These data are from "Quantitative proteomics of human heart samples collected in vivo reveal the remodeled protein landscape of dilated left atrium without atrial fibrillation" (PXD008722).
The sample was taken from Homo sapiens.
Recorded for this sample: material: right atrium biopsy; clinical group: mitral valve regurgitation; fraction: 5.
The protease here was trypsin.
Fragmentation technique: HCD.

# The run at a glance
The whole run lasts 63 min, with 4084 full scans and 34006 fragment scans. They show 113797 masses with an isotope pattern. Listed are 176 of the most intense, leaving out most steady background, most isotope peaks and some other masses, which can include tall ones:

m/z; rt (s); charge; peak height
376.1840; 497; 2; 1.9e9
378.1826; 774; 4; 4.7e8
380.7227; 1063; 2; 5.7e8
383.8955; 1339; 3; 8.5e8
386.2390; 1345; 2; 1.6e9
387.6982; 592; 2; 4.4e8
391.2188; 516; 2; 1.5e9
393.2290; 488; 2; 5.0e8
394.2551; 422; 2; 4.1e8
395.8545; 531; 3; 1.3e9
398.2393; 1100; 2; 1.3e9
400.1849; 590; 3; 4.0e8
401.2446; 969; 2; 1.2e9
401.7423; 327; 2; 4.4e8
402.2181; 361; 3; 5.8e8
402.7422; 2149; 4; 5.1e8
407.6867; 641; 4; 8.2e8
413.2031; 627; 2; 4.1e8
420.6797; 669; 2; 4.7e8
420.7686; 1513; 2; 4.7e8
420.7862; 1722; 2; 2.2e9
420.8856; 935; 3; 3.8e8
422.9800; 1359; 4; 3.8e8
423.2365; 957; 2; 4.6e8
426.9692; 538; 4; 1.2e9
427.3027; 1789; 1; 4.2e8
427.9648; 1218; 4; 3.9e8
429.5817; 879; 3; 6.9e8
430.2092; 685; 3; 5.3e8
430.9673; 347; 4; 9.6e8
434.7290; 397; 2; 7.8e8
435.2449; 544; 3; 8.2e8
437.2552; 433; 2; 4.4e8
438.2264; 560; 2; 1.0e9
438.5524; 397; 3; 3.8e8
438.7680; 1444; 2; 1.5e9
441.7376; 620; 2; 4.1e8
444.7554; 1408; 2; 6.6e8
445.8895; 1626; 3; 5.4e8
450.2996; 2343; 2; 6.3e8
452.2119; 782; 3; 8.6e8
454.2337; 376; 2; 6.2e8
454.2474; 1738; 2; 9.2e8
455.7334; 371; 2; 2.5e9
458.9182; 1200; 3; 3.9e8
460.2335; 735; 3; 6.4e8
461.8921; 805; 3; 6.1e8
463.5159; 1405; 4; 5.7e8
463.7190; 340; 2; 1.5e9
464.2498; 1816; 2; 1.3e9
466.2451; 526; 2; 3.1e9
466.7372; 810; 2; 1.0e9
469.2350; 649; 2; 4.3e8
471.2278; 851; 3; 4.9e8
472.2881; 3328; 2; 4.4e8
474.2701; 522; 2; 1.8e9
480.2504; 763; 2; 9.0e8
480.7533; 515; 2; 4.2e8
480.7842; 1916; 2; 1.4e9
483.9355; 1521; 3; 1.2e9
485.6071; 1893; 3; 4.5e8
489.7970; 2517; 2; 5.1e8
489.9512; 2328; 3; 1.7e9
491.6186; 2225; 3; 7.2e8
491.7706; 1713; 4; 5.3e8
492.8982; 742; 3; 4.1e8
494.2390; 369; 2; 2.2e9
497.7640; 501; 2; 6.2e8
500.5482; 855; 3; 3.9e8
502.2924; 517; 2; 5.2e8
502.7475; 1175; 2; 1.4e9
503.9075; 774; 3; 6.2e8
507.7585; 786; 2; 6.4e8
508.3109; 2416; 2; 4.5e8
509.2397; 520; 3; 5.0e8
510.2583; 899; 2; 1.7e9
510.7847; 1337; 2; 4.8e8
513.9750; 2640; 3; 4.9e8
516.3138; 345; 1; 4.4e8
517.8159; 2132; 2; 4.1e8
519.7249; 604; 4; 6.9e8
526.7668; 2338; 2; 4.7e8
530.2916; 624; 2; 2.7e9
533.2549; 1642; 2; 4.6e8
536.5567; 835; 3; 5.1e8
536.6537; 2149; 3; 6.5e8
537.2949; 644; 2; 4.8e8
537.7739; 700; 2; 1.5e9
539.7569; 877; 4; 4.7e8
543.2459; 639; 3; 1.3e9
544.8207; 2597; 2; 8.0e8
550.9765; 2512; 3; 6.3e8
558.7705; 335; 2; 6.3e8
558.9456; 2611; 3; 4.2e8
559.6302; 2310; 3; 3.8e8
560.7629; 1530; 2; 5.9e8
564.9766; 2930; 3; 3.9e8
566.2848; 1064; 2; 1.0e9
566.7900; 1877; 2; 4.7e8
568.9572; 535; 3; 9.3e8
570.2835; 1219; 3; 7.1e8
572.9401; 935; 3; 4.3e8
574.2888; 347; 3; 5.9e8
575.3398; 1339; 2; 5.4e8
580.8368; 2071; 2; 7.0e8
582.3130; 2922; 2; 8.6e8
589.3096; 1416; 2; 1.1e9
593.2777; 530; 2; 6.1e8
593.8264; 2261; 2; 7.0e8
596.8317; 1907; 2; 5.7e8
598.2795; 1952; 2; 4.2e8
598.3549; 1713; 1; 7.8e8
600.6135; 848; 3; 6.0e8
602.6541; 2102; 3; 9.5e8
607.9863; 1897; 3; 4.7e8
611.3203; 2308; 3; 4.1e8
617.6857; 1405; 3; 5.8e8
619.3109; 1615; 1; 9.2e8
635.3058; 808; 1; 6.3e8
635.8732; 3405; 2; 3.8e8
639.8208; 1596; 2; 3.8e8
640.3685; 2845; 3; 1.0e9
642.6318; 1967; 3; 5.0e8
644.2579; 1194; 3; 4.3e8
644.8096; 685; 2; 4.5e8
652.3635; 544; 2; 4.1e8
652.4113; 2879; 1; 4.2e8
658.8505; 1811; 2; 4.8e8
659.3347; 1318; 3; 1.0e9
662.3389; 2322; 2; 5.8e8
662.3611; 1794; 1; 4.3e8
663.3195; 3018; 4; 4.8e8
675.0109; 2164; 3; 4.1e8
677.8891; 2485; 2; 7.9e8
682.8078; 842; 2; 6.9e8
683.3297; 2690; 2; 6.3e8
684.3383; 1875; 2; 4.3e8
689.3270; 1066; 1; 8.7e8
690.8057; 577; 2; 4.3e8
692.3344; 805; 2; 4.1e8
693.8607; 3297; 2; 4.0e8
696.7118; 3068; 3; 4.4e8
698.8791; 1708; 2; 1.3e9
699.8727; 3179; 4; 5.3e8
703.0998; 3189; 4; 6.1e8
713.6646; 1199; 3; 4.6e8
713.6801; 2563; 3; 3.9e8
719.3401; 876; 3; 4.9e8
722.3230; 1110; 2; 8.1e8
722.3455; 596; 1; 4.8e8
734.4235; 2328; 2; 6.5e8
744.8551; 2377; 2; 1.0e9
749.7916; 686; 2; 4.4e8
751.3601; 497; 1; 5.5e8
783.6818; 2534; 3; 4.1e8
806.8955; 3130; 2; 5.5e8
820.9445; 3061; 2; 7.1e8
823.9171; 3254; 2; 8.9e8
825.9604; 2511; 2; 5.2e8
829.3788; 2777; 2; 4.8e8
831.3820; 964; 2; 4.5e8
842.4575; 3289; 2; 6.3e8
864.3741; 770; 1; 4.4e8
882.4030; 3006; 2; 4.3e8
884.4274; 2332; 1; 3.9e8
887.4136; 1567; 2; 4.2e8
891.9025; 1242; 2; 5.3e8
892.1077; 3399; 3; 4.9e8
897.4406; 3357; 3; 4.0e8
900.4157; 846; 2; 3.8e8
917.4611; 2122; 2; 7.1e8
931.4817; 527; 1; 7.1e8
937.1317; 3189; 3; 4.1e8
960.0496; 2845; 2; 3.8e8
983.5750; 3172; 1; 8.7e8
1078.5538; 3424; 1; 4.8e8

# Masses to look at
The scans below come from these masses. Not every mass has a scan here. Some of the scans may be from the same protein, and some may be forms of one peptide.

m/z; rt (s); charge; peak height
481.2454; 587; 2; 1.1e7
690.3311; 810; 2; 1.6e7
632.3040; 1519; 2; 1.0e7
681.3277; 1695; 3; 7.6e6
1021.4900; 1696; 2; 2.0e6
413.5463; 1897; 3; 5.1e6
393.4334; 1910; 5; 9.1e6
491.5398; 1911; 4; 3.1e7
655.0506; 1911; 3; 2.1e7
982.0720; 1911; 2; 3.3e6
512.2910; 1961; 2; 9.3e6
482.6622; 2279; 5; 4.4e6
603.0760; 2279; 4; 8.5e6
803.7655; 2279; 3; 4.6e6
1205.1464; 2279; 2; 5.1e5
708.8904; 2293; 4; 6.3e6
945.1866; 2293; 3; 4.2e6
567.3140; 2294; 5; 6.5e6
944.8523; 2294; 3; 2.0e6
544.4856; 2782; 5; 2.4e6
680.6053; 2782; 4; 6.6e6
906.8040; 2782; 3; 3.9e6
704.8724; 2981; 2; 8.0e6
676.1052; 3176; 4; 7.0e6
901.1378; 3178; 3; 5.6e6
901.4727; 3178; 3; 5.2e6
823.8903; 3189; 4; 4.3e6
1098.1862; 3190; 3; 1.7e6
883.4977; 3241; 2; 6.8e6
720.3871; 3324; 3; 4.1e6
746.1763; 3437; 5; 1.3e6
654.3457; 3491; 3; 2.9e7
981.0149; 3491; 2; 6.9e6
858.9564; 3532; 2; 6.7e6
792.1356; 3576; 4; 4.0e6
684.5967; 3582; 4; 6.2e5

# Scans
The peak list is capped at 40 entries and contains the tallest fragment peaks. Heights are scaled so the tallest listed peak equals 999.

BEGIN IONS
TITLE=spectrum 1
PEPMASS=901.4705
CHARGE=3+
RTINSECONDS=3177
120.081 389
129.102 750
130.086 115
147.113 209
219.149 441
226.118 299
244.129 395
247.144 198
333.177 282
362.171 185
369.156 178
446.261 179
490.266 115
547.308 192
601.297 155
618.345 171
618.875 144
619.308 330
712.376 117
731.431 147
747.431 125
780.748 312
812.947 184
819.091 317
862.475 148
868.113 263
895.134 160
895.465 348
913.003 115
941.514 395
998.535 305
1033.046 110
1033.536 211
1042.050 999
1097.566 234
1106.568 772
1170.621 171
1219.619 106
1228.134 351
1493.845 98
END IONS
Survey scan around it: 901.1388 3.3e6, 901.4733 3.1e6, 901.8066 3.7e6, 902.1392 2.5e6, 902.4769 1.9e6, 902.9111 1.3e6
Putative peptide: VFDKESNGTVMGAELRHVLATLGEK with an M+1 precursor [99%]
Protein: Myosin light chain 4 (MYL4, P12829)
Marked peaks: y1 147.113, y3 333.177, y4 446.261, y5 547.308, y6 618.345, y7 731.431, y11²⁺ 618.875, y14 1493.845, y14²⁺ 747.431, y15²⁺ 812.947, y16²⁺ 862.475, y17²⁺ 913.003, y18²⁺ 941.514, y19²⁺ 998.535, y20²⁺ 1042.050, y21²⁺ 1106.568, y22²⁺ 1170.621, y22³⁺ 780.748, y23²⁺ 1228.134, y23³⁺ 819.091, y24³⁺ 868.113, b2 247.144, b3 362.171, b4 490.266, b5 619.308, y1-H2O 129.102, y1-NH3 130.086, y20-H2O²⁺ 1033.046, y21-H2O²⁺ 1097.566, y23-NH3²⁺ 1219.619, b5-H2O 601.297, b19-H2O²⁺ 1033.536, a2 219.149, precursor-H2O³⁺ 895.134, precursor-NH3³⁺ 895.465, DK internal 244.129, immonium F 120.081

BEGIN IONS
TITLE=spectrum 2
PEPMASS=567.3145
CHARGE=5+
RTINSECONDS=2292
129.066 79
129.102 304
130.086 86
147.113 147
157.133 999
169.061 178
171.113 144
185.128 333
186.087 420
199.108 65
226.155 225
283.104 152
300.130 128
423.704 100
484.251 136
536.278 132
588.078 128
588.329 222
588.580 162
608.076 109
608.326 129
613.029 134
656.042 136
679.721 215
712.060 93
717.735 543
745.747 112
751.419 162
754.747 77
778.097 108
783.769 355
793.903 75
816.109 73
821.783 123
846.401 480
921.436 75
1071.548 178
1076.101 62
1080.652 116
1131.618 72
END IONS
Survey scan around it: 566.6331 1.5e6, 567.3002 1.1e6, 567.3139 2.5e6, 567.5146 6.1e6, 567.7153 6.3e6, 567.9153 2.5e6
Putative peptide: ALGQNPTNAEVLRVLGKPKPEEMNVK [90%]
Protein: Myosin light chain 4 (MYL4, P12829)
Marked peaks: y1 147.113, y7 846.401, y7²⁺ 423.704, y9 1071.548, y9²⁺ 536.278, y16³⁺ 613.029, y17³⁺ 656.042, y18³⁺ 679.721, y19²⁺ 1076.101, y19³⁺ 717.735, y20³⁺ 751.419, y21³⁺ 783.769, y22³⁺ 821.783, b2 185.128, b5 484.251, y1-H2O 129.102, y1-NH3 130.086, a2 157.133, LG internal 171.113, GQ internal 186.087, PT internal 199.108, KP internal 226.155, GQN internal 300.130

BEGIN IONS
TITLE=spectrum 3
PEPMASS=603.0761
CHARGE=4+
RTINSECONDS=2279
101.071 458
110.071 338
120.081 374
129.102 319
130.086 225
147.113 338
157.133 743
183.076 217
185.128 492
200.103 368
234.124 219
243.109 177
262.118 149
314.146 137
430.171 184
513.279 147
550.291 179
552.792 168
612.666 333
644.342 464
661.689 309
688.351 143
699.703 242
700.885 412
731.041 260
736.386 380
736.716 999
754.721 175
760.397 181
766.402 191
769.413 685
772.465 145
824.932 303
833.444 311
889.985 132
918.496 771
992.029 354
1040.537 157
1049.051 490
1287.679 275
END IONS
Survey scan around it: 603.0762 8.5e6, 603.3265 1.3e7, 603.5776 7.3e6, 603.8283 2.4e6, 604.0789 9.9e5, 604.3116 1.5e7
Putative peptide: IAQNFGLQHLSSGHFLRENIK [99%]
Protein: Adenylate kinase 4, mitochondrial (AK4, P27144)
Marked peaks: y1 147.113, y6 772.465, y11 1287.679, y11²⁺ 644.342, y12²⁺ 700.885, y13²⁺ 769.413, y13³⁺ 513.279, y14²⁺ 833.444, y15²⁺ 889.985, y16²⁺ 918.496, y16³⁺ 612.666, y17²⁺ 992.029, y17³⁺ 661.689, y18²⁺ 1049.051, y18³⁺ 699.703, b2 185.128, y1-H2O 129.102, y1-NH3 130.086, y14-NH3²⁺ 824.932, y18-NH3²⁺ 1040.537, a2 157.133, AQ internal 200.103, NF-CO internal 234.124, QN internal 243.109, NF internal 262.118, AQN internal 314.146, immonium Q 101.071, immonium H 110.071, immonium F 120.081

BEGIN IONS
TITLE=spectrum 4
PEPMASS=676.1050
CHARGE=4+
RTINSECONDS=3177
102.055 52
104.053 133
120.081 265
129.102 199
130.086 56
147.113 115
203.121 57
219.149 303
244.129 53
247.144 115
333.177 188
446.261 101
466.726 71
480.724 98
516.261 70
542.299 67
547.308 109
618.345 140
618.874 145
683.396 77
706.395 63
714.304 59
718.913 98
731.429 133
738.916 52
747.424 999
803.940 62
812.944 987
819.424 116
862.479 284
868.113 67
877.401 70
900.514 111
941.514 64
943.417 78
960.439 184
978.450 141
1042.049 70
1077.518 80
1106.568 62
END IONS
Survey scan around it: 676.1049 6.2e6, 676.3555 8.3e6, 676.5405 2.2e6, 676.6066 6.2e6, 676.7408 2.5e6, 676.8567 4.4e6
Putative peptide: VFDKESNGTVMGAELRHVLATLGEK [99%]
Protein: Myosin light chain 4 (MYL4, P12829)
Marked peaks: y1 147.113, y3 333.177, y4 446.261, y5 547.308, y6 618.345, y7 731.429, y11²⁺ 618.874, y12²⁺ 683.396, y13²⁺ 718.913, y14²⁺ 747.424, y15²⁺ 812.944, y15³⁺ 542.299, y16²⁺ 862.479, y18²⁺ 941.514, y20²⁺ 1042.049, y21²⁺ 1106.568, y24³⁺ 868.113, b2 247.144, b8 877.401, b9 978.450, b10 1077.518, y1-H2O 129.102, y1-NH3 130.086, y14-NH3²⁺ 738.916, y15-H2O²⁺ 803.940, b9-H2O 960.439, b9-H2O²⁺ 480.724, a2 219.149, DK internal 244.129, immonium E 102.055, immonium M 104.053, immonium F 120.081

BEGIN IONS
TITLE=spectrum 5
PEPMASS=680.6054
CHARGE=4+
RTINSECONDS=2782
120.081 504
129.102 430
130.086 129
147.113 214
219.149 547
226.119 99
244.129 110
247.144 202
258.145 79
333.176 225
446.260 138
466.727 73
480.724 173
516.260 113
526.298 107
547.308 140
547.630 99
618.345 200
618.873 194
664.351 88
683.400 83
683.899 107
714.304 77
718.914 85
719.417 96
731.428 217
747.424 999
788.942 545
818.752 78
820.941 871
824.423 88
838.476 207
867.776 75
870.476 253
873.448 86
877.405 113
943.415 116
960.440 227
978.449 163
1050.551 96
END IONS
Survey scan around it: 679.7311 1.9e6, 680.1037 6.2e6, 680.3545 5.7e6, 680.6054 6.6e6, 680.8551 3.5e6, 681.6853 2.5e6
Putative peptide: VFDKESNGTVM[+15.9949]GAELRHVLATLGEK with an M+2 precursor [99%]
Protein: Myosin light chain 4 (MYL4, P12829)
Marked peaks: y1 147.113, y3 333.176, y4 446.260, y5 547.308, y6 618.345, y7 731.428, y11²⁺ 618.873, y12²⁺ 683.400, y13²⁺ 718.914, y14²⁺ 747.424, y15²⁺ 820.941, y15³⁺ 547.630, y16²⁺ 870.476, y23³⁺ 824.423, y24³⁺ 873.448, b2 247.144, b8 877.405, b9 978.449, y1-H2O 129.102, y1-NH3 130.086, y2-H2O 258.145, y15-CH4SO²⁺ 788.942, y16-CH4SO²⁺ 838.476, b9-H2O 960.440, b9-H2O²⁺ 480.724, a2 219.149, DK internal 244.129, immonium F 120.081, y12²⁺ 13C 683.899, y13²⁺ 13C 719.417

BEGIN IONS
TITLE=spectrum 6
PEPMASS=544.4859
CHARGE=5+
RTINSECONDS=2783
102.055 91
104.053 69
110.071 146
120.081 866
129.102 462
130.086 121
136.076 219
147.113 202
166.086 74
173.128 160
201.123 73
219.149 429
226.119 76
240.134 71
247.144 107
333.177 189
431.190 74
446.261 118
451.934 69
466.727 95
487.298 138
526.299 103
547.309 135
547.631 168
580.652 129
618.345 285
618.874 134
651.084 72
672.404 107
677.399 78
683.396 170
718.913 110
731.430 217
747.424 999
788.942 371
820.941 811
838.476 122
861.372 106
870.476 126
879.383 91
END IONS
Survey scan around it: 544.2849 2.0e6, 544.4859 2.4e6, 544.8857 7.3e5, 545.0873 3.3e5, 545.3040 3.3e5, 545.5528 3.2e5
Putative peptide: VFDKESNGTVM[+15.9949]GAELRHVLATLGEK with an M+1 precursor [98%]
Protein: Myosin light chain 4 (MYL4, P12829)
Marked peaks: y1 147.113, y3 333.177, y4 446.261, y5 547.309, y6 618.345, y7 731.430, y11²⁺ 618.874, y12²⁺ 683.396, y13²⁺ 718.913, y14²⁺ 747.424, y15²⁺ 820.941, y15³⁺ 547.631, y16²⁺ 870.476, y16³⁺ 580.652, b2 247.144, y1-H2O 129.102, y1-NH3 130.086, y15-CH4SO²⁺ 788.942, y16-CH4SO²⁺ 838.476, a2 219.149, TV-CO internal 173.128, TV internal 201.123, immonium E 102.055, immonium M 104.053, immonium H 110.071, immonium F 120.081

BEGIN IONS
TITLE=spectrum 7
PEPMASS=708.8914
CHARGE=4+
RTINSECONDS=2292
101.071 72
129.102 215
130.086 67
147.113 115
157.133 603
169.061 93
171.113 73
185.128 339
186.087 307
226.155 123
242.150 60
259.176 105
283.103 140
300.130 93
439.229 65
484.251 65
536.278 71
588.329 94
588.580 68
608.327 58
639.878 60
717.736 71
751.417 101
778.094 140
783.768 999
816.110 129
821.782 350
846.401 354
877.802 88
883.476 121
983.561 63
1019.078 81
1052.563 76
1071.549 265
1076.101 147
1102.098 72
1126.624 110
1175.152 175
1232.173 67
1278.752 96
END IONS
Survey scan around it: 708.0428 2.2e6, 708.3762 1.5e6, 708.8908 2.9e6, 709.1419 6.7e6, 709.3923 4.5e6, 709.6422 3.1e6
The same neutral mass as scan 2, in a different charge state and at about the same time. Recurring here: that scan's y7, y9, y9²⁺, y19²⁺, y19³⁺, y20³⁺, y21³⁺ and y22³⁺.
Putative peptide: ALGQNPTNAEVLRVLGKPKPEEMNVK [90%]
Protein: Myosin light chain 4 (MYL4, P12829)
Marked peaks: y1 147.113, y7 846.401, y9 1071.549, y9²⁺ 536.278, y17²⁺ 983.561, y18²⁺ 1019.078, y19²⁺ 1076.101, y19³⁺ 717.736, y20²⁺ 1126.624, y20³⁺ 751.417, y21²⁺ 1175.152, y21³⁺ 783.768, y22²⁺ 1232.173, y22³⁺ 821.782, y24³⁺ 883.476, b2 185.128, b3 242.150, b5 484.251, y1-H2O 129.102, y1-NH3 130.086, a2 157.133, LG internal 171.113, GQ internal 186.087, KP internal 226.155, GQN internal 300.130, immonium Q 101.071

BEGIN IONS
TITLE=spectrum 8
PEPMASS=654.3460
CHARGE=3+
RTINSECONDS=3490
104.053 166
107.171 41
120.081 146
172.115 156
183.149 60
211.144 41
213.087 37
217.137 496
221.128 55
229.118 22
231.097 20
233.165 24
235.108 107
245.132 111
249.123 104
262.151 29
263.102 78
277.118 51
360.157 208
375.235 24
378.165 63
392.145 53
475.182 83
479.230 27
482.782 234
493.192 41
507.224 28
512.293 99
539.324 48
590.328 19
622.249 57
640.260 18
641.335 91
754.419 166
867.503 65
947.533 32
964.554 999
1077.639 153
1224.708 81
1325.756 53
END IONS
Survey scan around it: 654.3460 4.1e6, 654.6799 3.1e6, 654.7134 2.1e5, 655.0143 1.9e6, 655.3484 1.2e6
Putative peptide: MLDFETFLPILQ[+0.9840]HISR [99%]
Protein: Myosin light chain 4 (MYL4, P12829)
Marked peaks: y2 262.151, y3 375.235, y4 512.293, y5 641.335, y6 754.419, y7 867.503, y8 964.554, y8²⁺ 482.782, y9 1077.639, y9²⁺ 539.324, y10 1224.708, y11 1325.756, b2 245.132, b3 360.157, b4 507.224, y8-NH3 947.533, a2 217.137, a4 479.230, LP-CO internal 183.149, LP internal 211.144, ET-H2O internal 213.087, TF-CO internal 221.128, LD internal 229.118, ET internal 231.097, DF-CO internal 235.108, TF internal 249.123, DF internal 263.102, FE internal 277.118, FET internal 378.165, DFE internal 392.145, DFET internal 493.192, PILQ[+0.9840]H internal 590.328, immonium M 104.053, immonium F 120.081

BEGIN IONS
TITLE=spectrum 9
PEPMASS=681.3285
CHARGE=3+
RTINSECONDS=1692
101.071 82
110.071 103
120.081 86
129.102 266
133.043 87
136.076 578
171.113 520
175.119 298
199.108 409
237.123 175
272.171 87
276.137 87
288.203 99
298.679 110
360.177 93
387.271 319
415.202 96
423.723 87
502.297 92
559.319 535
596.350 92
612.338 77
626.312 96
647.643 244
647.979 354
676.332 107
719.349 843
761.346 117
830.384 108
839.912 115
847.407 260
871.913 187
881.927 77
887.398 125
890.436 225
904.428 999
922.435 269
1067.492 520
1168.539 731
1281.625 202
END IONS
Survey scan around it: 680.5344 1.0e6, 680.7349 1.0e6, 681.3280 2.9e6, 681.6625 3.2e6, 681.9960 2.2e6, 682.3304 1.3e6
Putative peptide: TPTGEM[+15.9949]KITYGQC[+57.0215]GDVLR [99%]
Protein: Myosin light chain 4 (MYL4, P12829)
Marked peaks: y1 175.119, y2 288.203, y3 387.271, y4 502.297, y5 559.319, y6 719.349, y6²⁺ 360.177, y7 847.407, y8 904.428, y9 1067.492, y10 1168.539, y11 1281.625, y15²⁺ 871.913, y16²⁺ 922.435, y17³⁺ 647.643, b2 199.108, b7 761.346, y7-NH3 830.384, y7-H2O²⁺ 415.202, y8-NH3 887.398, y15-CH4SO²⁺ 839.912, y16-CH4SO²⁺ 890.436, a2 171.113, M[+15.9949]K internal 276.137, immonium Q 101.071, immonium C(cam) 133.043, immonium Y 136.076, y17³⁺ 13C 647.979

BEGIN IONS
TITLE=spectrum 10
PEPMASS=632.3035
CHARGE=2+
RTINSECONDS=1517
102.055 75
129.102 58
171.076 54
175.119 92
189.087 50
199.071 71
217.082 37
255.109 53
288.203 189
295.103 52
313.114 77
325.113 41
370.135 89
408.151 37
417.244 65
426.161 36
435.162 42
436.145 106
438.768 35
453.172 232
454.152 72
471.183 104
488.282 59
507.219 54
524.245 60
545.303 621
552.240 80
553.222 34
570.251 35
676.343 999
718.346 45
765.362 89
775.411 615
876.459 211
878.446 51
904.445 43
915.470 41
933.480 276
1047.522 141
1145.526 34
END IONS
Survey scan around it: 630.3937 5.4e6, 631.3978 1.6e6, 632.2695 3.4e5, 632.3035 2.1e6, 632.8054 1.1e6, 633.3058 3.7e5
Putative peptide: ESNGTVMGAELR [99%]
Protein: Myosin light chain 4 (MYL4, P12829)
Marked peaks: y1 175.119, y2 288.203, y3 417.244, y4 488.282, y5 545.303, y6 676.343, y7 775.411, y8 876.459, y9 933.480, y10 1047.522, b2 217.082, y9-H2O 915.470, b2-H2O 199.071, b3-H2O 313.114, b4-H2O 370.135, b5-H2O 471.183, b6-H2O 570.251, a1 102.055, a2 189.087

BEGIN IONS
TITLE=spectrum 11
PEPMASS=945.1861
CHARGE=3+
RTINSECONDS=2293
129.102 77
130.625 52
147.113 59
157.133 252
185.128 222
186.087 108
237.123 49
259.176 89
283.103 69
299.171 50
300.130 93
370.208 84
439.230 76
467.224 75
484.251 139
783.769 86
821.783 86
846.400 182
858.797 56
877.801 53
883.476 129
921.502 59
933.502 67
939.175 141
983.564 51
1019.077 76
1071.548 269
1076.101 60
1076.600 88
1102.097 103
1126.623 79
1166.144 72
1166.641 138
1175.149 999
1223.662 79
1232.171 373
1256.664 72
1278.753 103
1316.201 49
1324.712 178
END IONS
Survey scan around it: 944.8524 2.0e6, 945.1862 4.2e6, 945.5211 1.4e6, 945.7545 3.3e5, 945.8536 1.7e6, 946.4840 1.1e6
Putative peptide: ALGQNPTNAEVLRVLGKPKPEEMNVK with an M+1 precursor [90%]
Protein: Myosin light chain 4 (MYL4, P12829)
Marked peaks: y1 147.113, y7 846.400, y9 1071.548, y11 1256.664, y17²⁺ 983.564, y18²⁺ 1019.077, y19²⁺ 1076.101, y20²⁺ 1126.623, y21²⁺ 1175.149, y22²⁺ 1232.171, y24²⁺ 1324.712, y24³⁺ 883.476, b2 185.128, b4 370.208, b5 484.251, y1-H2O 129.102, y21-H2O²⁺ 1166.144, y21-NH3²⁺ 1166.641, y22-NH3²⁺ 1223.662, y24-NH3²⁺ 1316.201, b5-NH3 467.224, a2 157.133, precursor-NH3³⁺ 939.175, GQ internal 186.087, LGQ internal 299.171, GQN internal 300.130, y19²⁺ 13C 1076.600

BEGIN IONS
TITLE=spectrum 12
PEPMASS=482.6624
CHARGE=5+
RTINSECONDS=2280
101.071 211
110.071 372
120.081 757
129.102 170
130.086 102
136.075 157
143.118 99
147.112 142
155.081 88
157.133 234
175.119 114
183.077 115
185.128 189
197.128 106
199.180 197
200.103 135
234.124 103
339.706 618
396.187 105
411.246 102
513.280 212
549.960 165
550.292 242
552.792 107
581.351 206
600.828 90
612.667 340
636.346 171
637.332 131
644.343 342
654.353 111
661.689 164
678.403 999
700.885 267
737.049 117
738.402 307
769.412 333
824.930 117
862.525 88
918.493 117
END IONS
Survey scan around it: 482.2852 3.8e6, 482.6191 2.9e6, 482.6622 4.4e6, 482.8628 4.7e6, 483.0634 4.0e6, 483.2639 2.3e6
Same neutral mass as scan 3, at another charge and at about the same time. Shared peaks include that scan's y1, y11²⁺, y12²⁺, y13²⁺, y13³⁺, y16²⁺, y16³⁺ and y17³⁺.
Putative peptide: IAQNFGLQHLSSGHFLRENIK [90%]
Protein: Adenylate kinase 4, mitochondrial (AK4, P27144)
Marked peaks: y1 147.112, y10²⁺ 600.828, y11²⁺ 644.343, y12²⁺ 700.885, y13²⁺ 769.412, y13³⁺ 513.280, y16²⁺ 918.493, y16³⁺ 612.667, y17³⁺ 661.689, b2 185.128, y1-H2O 129.102, y1-NH3 130.086, y14-NH3²⁺ 824.930, a2 157.133, AQ internal 200.103, immonium Q 101.071, immonium H 110.071, immonium F 120.081

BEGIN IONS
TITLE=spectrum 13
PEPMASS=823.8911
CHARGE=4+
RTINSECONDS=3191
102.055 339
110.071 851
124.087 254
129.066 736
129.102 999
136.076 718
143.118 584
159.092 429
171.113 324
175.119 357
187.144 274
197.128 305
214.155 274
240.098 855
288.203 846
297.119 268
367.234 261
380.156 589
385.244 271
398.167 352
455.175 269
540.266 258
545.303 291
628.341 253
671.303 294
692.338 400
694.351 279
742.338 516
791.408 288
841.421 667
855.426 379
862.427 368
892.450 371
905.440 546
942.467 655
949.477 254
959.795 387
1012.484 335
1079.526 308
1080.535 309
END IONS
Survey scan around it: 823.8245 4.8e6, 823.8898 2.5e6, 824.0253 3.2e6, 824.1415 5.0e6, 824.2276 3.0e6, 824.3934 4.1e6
Against scan 10, the neutral mass is about 2028.94 Da heavier. Shared peaks include that scan's y1, y2 and y5.
Putative peptide: EQGTYEDFVEGLRVFDKESNGTVM[+15.9949]GAELR [90%]
Protein: Myosin light chain 4 (MYL4, P12829)
Marked peaks: y1 175.119, y2 288.203, y5 545.303, y6 692.338, y7 791.408, y8 892.450, y9 949.477, y23³⁺ 862.427, y24³⁺ 905.440, y25³⁺ 959.795, y27³⁺ 1012.484, y6-CH4SO 628.341, b2-H2O 240.098, b3-H2O 297.119, b4-H2O 398.167, a1 102.055, GA internal 129.066, GL-CO internal 143.118, GL internal 171.113, immonium Y 136.076

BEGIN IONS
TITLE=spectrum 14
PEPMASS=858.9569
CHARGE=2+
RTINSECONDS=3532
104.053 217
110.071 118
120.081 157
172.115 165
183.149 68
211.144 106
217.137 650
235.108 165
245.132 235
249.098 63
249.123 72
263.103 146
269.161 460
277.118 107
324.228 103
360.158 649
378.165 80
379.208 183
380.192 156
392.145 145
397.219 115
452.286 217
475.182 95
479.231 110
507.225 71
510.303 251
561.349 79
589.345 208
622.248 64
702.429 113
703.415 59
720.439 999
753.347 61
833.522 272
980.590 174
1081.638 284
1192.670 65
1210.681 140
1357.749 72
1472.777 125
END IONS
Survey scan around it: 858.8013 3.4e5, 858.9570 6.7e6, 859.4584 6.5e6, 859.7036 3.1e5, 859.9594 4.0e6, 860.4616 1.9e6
Relative to scan 8, this peptide measures about 244.12 Da lighter. Shared peaks include that scan's b2, b3 and b4. Shifted by that mass: scan 8's y5 to 397.219 (y3 here), y6 to 510.303 (y4 here), y8 to 720.439 (y6 here), y9 to 833.522 (y7 here), y10 to 980.590 (y8 here).
Putative peptide: MLDFETFLPILQHI [99%]
Protein: Myosin light chain 4 (MYL4, P12829)
Marked peaks: y2 269.161, y3 397.219, y4 510.303, y6 720.439, y7 833.522, y8 980.590, y9 1081.638, y10 1210.681, y11 1357.749, y12 1472.777, b2 245.132, b3 360.158, b4 507.225, y3-H2O 379.208, y3-NH3 380.192, y6-NH3 703.415, y10-H2O 1192.670, a2 217.137, a4 479.231, LP-CO internal 183.149, LP internal 211.144, DF-CO internal 235.108, TF internal 249.123, DF internal 263.103, FE internal 277.118, LPI internal 324.228, FET internal 378.165, DFE internal 392.145, PILQ internal 452.286, PILQH internal 589.345, immonium M 104.053, immonium H 110.071, immonium F 120.081

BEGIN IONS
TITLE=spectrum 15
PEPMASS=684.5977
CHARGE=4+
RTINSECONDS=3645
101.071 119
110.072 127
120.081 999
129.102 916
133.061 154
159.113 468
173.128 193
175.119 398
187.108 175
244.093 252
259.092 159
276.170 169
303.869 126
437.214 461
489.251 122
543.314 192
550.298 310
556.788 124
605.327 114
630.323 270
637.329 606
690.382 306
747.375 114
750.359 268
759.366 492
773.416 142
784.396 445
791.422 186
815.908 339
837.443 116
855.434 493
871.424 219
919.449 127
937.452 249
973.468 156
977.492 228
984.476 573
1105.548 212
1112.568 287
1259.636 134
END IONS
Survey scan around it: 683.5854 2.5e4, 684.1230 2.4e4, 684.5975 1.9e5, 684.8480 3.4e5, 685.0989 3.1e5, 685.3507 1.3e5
Putative peptide: SVKIDFTADQIEEFKEAFSLFDR [99%]
Protein: Myosin light chain 4 (MYL4, P12829)
Marked peaks: y1 175.119, y3 437.214, y4 550.298, y5 637.329, y6 784.396, y7 855.434, y8 984.476, y9 1112.568, y9²⁺ 556.788, y10 1259.636, y10²⁺ 630.323, y12²⁺ 759.366, y13²⁺ 815.908, y15²⁺ 937.452, b2 187.108, b5 543.314, b6 690.382, b7 791.422, b9 977.492, b9²⁺ 489.251, b10 1105.548, y12-H2O²⁺ 750.359, y14-NH3²⁺ 871.424, b7-H2O 773.416, a2 159.113, DQ internal 244.093, EE internal 259.092, FK internal 276.170, immonium Q 101.071, immonium F 120.081

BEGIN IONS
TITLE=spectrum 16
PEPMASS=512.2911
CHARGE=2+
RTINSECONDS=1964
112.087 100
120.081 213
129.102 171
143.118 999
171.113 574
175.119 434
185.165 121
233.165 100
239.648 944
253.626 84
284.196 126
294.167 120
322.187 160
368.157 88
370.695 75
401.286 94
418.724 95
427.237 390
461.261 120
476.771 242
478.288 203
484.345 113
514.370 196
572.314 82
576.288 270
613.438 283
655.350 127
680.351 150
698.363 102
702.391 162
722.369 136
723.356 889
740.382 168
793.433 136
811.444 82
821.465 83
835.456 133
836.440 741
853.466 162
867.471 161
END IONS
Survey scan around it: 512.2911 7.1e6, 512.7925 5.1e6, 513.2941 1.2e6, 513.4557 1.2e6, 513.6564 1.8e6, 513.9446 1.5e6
Putative peptide: AVIFDRFR [99%]
Protein: Prohibitin 1 (PHB1, P35232)
Marked peaks: y1 175.119, y2 322.187, y3 478.288, y5 740.382, y5²⁺ 370.695, y6 853.466, y6²⁺ 427.237, y7²⁺ 476.771, b2 171.113, b3 284.196, b6 702.391, y3-NH3 461.261, y4-NH3 576.288, y5-H2O 722.369, y5-NH3 723.356, y6-H2O 835.456, y6-NH3 836.440, y6-NH3²⁺ 418.724, a2 143.118, immonium R-NH3 112.087, immonium F 120.081

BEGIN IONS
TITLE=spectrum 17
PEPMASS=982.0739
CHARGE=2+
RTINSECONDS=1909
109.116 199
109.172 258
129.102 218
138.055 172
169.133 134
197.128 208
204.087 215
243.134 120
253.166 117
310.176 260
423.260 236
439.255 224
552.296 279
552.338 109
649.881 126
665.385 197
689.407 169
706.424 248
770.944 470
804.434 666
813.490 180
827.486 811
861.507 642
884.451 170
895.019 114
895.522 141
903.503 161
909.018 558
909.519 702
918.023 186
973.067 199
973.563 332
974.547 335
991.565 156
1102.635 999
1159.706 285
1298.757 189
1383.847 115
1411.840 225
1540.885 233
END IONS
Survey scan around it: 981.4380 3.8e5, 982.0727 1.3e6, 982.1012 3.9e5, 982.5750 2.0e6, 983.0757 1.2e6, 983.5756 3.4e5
Putative peptide: LRQYKDVAKPVIELYK [99%]
Protein: Adenylate kinase 4, mitochondrial (AK4, P27144)
Marked peaks: y2 310.176, y3 423.260, y4 552.296, y5 665.385, y7 861.507, y10 1159.706, b5 689.407, b6 804.434, b7 903.503, b8 974.547, b9 1102.635, b11 1298.757, b11²⁺ 649.881, b12 1411.840, b12²⁺ 706.424, b13 1540.885, b13²⁺ 770.944, b14²⁺ 827.486, b15²⁺ 909.018, y1-H2O 129.102, b2-NH3 253.166, a12 1383.847, precursor-H2O²⁺ 973.067, precursor-NH3²⁺ 973.563, PV-CO internal 169.133, PV internal 197.128, IE internal 243.134, PVIE internal 439.255, PVIEL internal 552.338, b15²⁺ 13C 909.519

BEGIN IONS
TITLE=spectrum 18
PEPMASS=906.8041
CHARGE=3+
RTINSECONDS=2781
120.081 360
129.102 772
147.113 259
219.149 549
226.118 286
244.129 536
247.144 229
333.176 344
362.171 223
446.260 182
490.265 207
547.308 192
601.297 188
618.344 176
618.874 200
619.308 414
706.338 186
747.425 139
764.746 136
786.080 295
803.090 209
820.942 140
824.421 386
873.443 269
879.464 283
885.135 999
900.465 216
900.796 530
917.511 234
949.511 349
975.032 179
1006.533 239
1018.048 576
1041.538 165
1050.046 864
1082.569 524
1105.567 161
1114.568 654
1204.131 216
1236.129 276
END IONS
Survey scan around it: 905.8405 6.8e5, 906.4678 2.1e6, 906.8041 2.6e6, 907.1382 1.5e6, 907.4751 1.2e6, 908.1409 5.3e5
Putative peptide: VFDKESNGTVM[+15.9949]GAELRHVLATLGEK with an M+1 precursor [99%]
Protein: Myosin light chain 4 (MYL4, P12829)
Marked peaks: y1 147.113, y3 333.176, y4 446.260, y5 547.308, y6 618.344, y11²⁺ 618.874, y14²⁺ 747.425, y15²⁺ 820.942, y18²⁺ 949.511, y19²⁺ 1006.533, y20²⁺ 1050.046, y21²⁺ 1114.568, y22³⁺ 786.080, y23²⁺ 1236.129, y23³⁺ 824.421, y24³⁺ 873.443, b2 247.144, b3 362.171, b4 490.265, b5 619.308, b6 706.338, y1-H2O 129.102, y18-CH4SO²⁺ 917.511, y20-CH4SO²⁺ 1018.048, y21-CH4SO²⁺ 1082.569, y21-H2O²⁺ 1105.567, y23-CH4SO²⁺ 1204.131, b5-H2O 601.297, a2 219.149, precursor-CH4SO³⁺ 885.135, precursor-H2O³⁺ 900.465, precursor-NH3³⁺ 900.796, DK internal 244.129, immonium F 120.081

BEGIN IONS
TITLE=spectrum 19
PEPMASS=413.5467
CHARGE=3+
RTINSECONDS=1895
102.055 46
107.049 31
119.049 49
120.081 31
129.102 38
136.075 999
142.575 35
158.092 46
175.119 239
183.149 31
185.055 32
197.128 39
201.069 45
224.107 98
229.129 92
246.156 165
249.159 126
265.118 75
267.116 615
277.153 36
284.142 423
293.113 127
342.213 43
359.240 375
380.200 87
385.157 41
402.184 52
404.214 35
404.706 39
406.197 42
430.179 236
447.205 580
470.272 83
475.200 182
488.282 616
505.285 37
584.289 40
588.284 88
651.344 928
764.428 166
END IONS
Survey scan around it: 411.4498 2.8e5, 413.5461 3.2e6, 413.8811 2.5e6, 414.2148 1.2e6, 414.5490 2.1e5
Putative peptide: no peptide assigned

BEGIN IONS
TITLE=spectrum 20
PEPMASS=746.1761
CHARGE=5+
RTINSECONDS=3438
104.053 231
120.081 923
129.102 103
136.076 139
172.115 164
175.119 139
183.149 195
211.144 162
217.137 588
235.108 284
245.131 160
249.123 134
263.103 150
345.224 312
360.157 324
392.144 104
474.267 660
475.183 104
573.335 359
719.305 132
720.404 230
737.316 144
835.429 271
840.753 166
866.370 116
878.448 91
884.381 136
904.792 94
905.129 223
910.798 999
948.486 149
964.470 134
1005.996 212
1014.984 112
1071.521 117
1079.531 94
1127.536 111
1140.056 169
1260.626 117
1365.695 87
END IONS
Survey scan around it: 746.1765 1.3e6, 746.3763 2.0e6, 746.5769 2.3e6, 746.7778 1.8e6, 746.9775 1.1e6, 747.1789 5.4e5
Relative to scan 8, the neutral mass is about 1765.83 Da heavier. Recurring here: scan 8's b2 and b3. Moved by the same mass, divided by the ion's charge: scan 8's y8²⁺ to 1365.695 (y23²⁺ here).
Putative peptide: MLDFETFLPILQHISRN[+0.9840]KEQGTYEDFVEGLR [50%]; alternatively MLDFETFLPILQHISRNKEQ[+0.9840]GTYEDFVEGLR [30%]; alternatively MLDFETFLPILQHISR[+0.9840]NKEQGTYEDFVEGLR [10%]
Localization is not certain.
Protein: Myosin light chain 4 (MYL4, P12829)
Marked peaks under the best match: y1 175.119, y3 345.224, y4 474.267, y5 573.335, y6 720.404, y7 835.429, y8 964.470, y9 1127.536, y17²⁺ 1014.984, y18²⁺ 1071.521, y19²⁺ 1140.056, y21²⁺ 1260.626, y21³⁺ 840.753, y22³⁺ 878.448, y23²⁺ 1365.695, y23³⁺ 910.798, y24³⁺ 948.486, b2 245.131, b3 360.157, b6 737.316, b7 884.381, b6-H2O 719.305, b7-H2O 866.370, a2 217.137, LP-CO internal 183.149, LP internal 211.144, DF-CO internal 235.108, TF internal 249.123, DF internal 263.103, DFE internal 392.144, immonium M 104.053, immonium F 120.081, immonium Y 136.076

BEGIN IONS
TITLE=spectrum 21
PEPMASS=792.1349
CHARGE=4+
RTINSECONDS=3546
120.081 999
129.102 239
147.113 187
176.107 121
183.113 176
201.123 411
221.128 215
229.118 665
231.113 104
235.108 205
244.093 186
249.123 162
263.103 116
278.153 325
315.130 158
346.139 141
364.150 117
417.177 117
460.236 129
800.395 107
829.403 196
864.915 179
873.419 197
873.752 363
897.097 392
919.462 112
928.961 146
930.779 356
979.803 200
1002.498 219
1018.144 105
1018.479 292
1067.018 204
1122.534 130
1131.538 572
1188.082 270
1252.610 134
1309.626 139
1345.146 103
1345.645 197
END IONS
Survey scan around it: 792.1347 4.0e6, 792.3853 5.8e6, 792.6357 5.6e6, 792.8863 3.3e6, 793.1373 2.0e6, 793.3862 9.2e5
Putative peptide: IDFTADQIEEFKEAFSLFDRTPTGEMK [99%]
Protein: Myosin light chain 4 (MYL4, P12829)
Marked peaks: y1 147.113, y2 278.153, y8 919.462, y8²⁺ 460.236, y14²⁺ 800.395, y15²⁺ 864.915, y16²⁺ 928.961, y17²⁺ 1002.498, y18²⁺ 1067.018, y19²⁺ 1131.538, y20²⁺ 1188.082, y22²⁺ 1309.626, y22³⁺ 873.419, y23²⁺ 1345.146, y23³⁺ 897.097, y24³⁺ 930.779, y25³⁺ 979.803, y26³⁺ 1018.144, b2 229.118, b21²⁺ 1252.610, y1-H2O 129.102, y19-H2O²⁺ 1122.534, a2 201.123, FT-CO internal 221.128, FT-H2O internal 231.113, FS internal 235.108, DQ internal 244.093, FT internal 249.123, DF internal 263.103, ADQ internal 315.130, DFT-H2O internal 346.139, DFT internal 364.150, immonium F 120.081, y22³⁺ 13C 873.752, y26³⁺ 13C 1018.479, y23²⁺ 13C 1345.645

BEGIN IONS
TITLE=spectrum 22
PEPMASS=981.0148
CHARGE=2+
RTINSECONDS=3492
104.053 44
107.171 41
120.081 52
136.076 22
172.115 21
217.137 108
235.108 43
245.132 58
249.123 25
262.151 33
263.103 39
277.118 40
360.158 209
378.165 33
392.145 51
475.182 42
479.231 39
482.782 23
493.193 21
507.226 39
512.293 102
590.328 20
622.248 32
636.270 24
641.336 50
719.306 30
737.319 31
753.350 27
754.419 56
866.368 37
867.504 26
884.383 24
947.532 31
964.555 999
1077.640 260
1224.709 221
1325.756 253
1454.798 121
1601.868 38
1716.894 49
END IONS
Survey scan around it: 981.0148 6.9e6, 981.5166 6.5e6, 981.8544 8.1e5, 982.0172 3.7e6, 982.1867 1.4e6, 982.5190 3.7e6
Same neutral mass as scan 8, at another charge and at about the same time. Recurring here: that scan's y5, y6, y7, y8, y8²⁺, y9, y10 and y11.
Putative peptide: MLDFETFLPILQ[+0.9840]HISR [99%]
Protein: Myosin light chain 4 (MYL4, P12829)
Marked peaks: y2 262.151, y4 512.293, y5 641.336, y6 754.419, y7 867.504, y8 964.555, y8²⁺ 482.782, y9 1077.640, y10 1224.709, y11 1325.756, y12 1454.798, y13 1601.868, y14 1716.894, b2 245.132, b3 360.158, b4 507.226, b5 636.270, b6 737.319, b7 884.383, y8-NH3 947.532, b6-H2O 719.306, b7-H2O 866.368, a2 217.137, a4 479.231, DF-CO internal 235.108, TF internal 249.123, DF internal 263.103, FE internal 277.118, FET internal 378.165, DFE internal 392.145, DFET internal 493.193, PILQ[+0.9840]H internal 590.328, immonium M 104.053, immonium F 120.081

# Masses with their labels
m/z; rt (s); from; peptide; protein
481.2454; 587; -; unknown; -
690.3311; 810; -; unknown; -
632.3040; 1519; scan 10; ESNGTVMGAELR; MYL4
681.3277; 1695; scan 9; TPTGEM[+15.9949]KITYGQC[+57.0215]GDVLR; MYL4
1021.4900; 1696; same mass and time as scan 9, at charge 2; TPTGEM[+15.9949]KITYGQC[+57.0215]GDVLR; MYL4
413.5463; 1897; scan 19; unknown; -
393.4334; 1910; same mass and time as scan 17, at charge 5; LRQYKDVAKPVIELYK; AK4
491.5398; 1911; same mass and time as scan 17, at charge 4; LRQYKDVAKPVIELYK; AK4
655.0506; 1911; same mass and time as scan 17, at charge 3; LRQYKDVAKPVIELYK; AK4
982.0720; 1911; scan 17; LRQYKDVAKPVIELYK; AK4
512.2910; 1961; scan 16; AVIFDRFR; PHB1
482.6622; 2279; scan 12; IAQNFGLQHLSSGHFLRENIK; AK4
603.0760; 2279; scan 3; IAQNFGLQHLSSGHFLRENIK; AK4
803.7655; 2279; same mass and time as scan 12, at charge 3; IAQNFGLQHLSSGHFLRENIK; AK4
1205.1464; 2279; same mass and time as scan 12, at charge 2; IAQNFGLQHLSSGHFLRENIK; AK4
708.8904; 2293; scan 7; ALGQNPTNAEVLRVLGKPKPEEMNVK; MYL4
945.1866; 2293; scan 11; ALGQNPTNAEVLRVLGKPKPEEMNVK with an M+1 precursor; MYL4
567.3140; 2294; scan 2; ALGQNPTNAEVLRVLGKPKPEEMNVK; MYL4
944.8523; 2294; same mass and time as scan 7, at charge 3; ALGQNPTNAEVLRVLGKPKPEEMNVK; MYL4
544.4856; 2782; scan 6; VFDKESNGTVM[+15.9949]GAELRHVLATLGEK with an M+1 precursor; MYL4
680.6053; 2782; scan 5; VFDKESNGTVM[+15.9949]GAELRHVLATLGEK with an M+2 precursor; MYL4
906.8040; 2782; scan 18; VFDKESNGTVM[+15.9949]GAELRHVLATLGEK with an M+1 precursor; MYL4
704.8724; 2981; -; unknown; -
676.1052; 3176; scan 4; VFDKESNGTVMGAELRHVLATLGEK; MYL4
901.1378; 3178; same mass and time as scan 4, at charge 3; VFDKESNGTVMGAELRHVLATLGEK; MYL4
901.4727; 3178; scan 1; VFDKESNGTVMGAELRHVLATLGEK with an M+1 precursor; MYL4
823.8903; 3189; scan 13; EQGTYEDFVEGLRVFDKESNGTVM[+15.9949]GAELR; MYL4
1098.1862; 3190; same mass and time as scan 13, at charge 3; EQGTYEDFVEGLRVFDKESNGTVM[+15.9949]GAELR; MYL4
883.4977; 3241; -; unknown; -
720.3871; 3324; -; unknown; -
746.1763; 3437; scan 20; MLDFETFLPILQHISRN[+0.9840]KEQGTYEDFVEGLR (site uncertain); MYL4
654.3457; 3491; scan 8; MLDFETFLPILQ[+0.9840]HISR; MYL4
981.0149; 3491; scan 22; MLDFETFLPILQ[+0.9840]HISR; MYL4
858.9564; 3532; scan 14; MLDFETFLPILQHI; MYL4
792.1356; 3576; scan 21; IDFTADQIEEFKEAFSLFDRTPTGEMK; MYL4
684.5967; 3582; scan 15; SVKIDFTADQIEEFKEAFSLFDR; MYL4

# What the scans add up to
- Scans 1, 2, 4, 5, 6, 7, 8, 9, 10, 11, 13, 14, 15, 18, 20, 21 and 22: 10 peptides of Myosin light chain 4 (MYL4, P12829). These scans cover residues 43-165 of its 197 residues.
- Scans 3, 12 and 17: 2 peptides of Adenylate kinase 4, mitochondrial (AK4, P27144). These scans cover residues 25-45 and 171-186 of its 223 residues.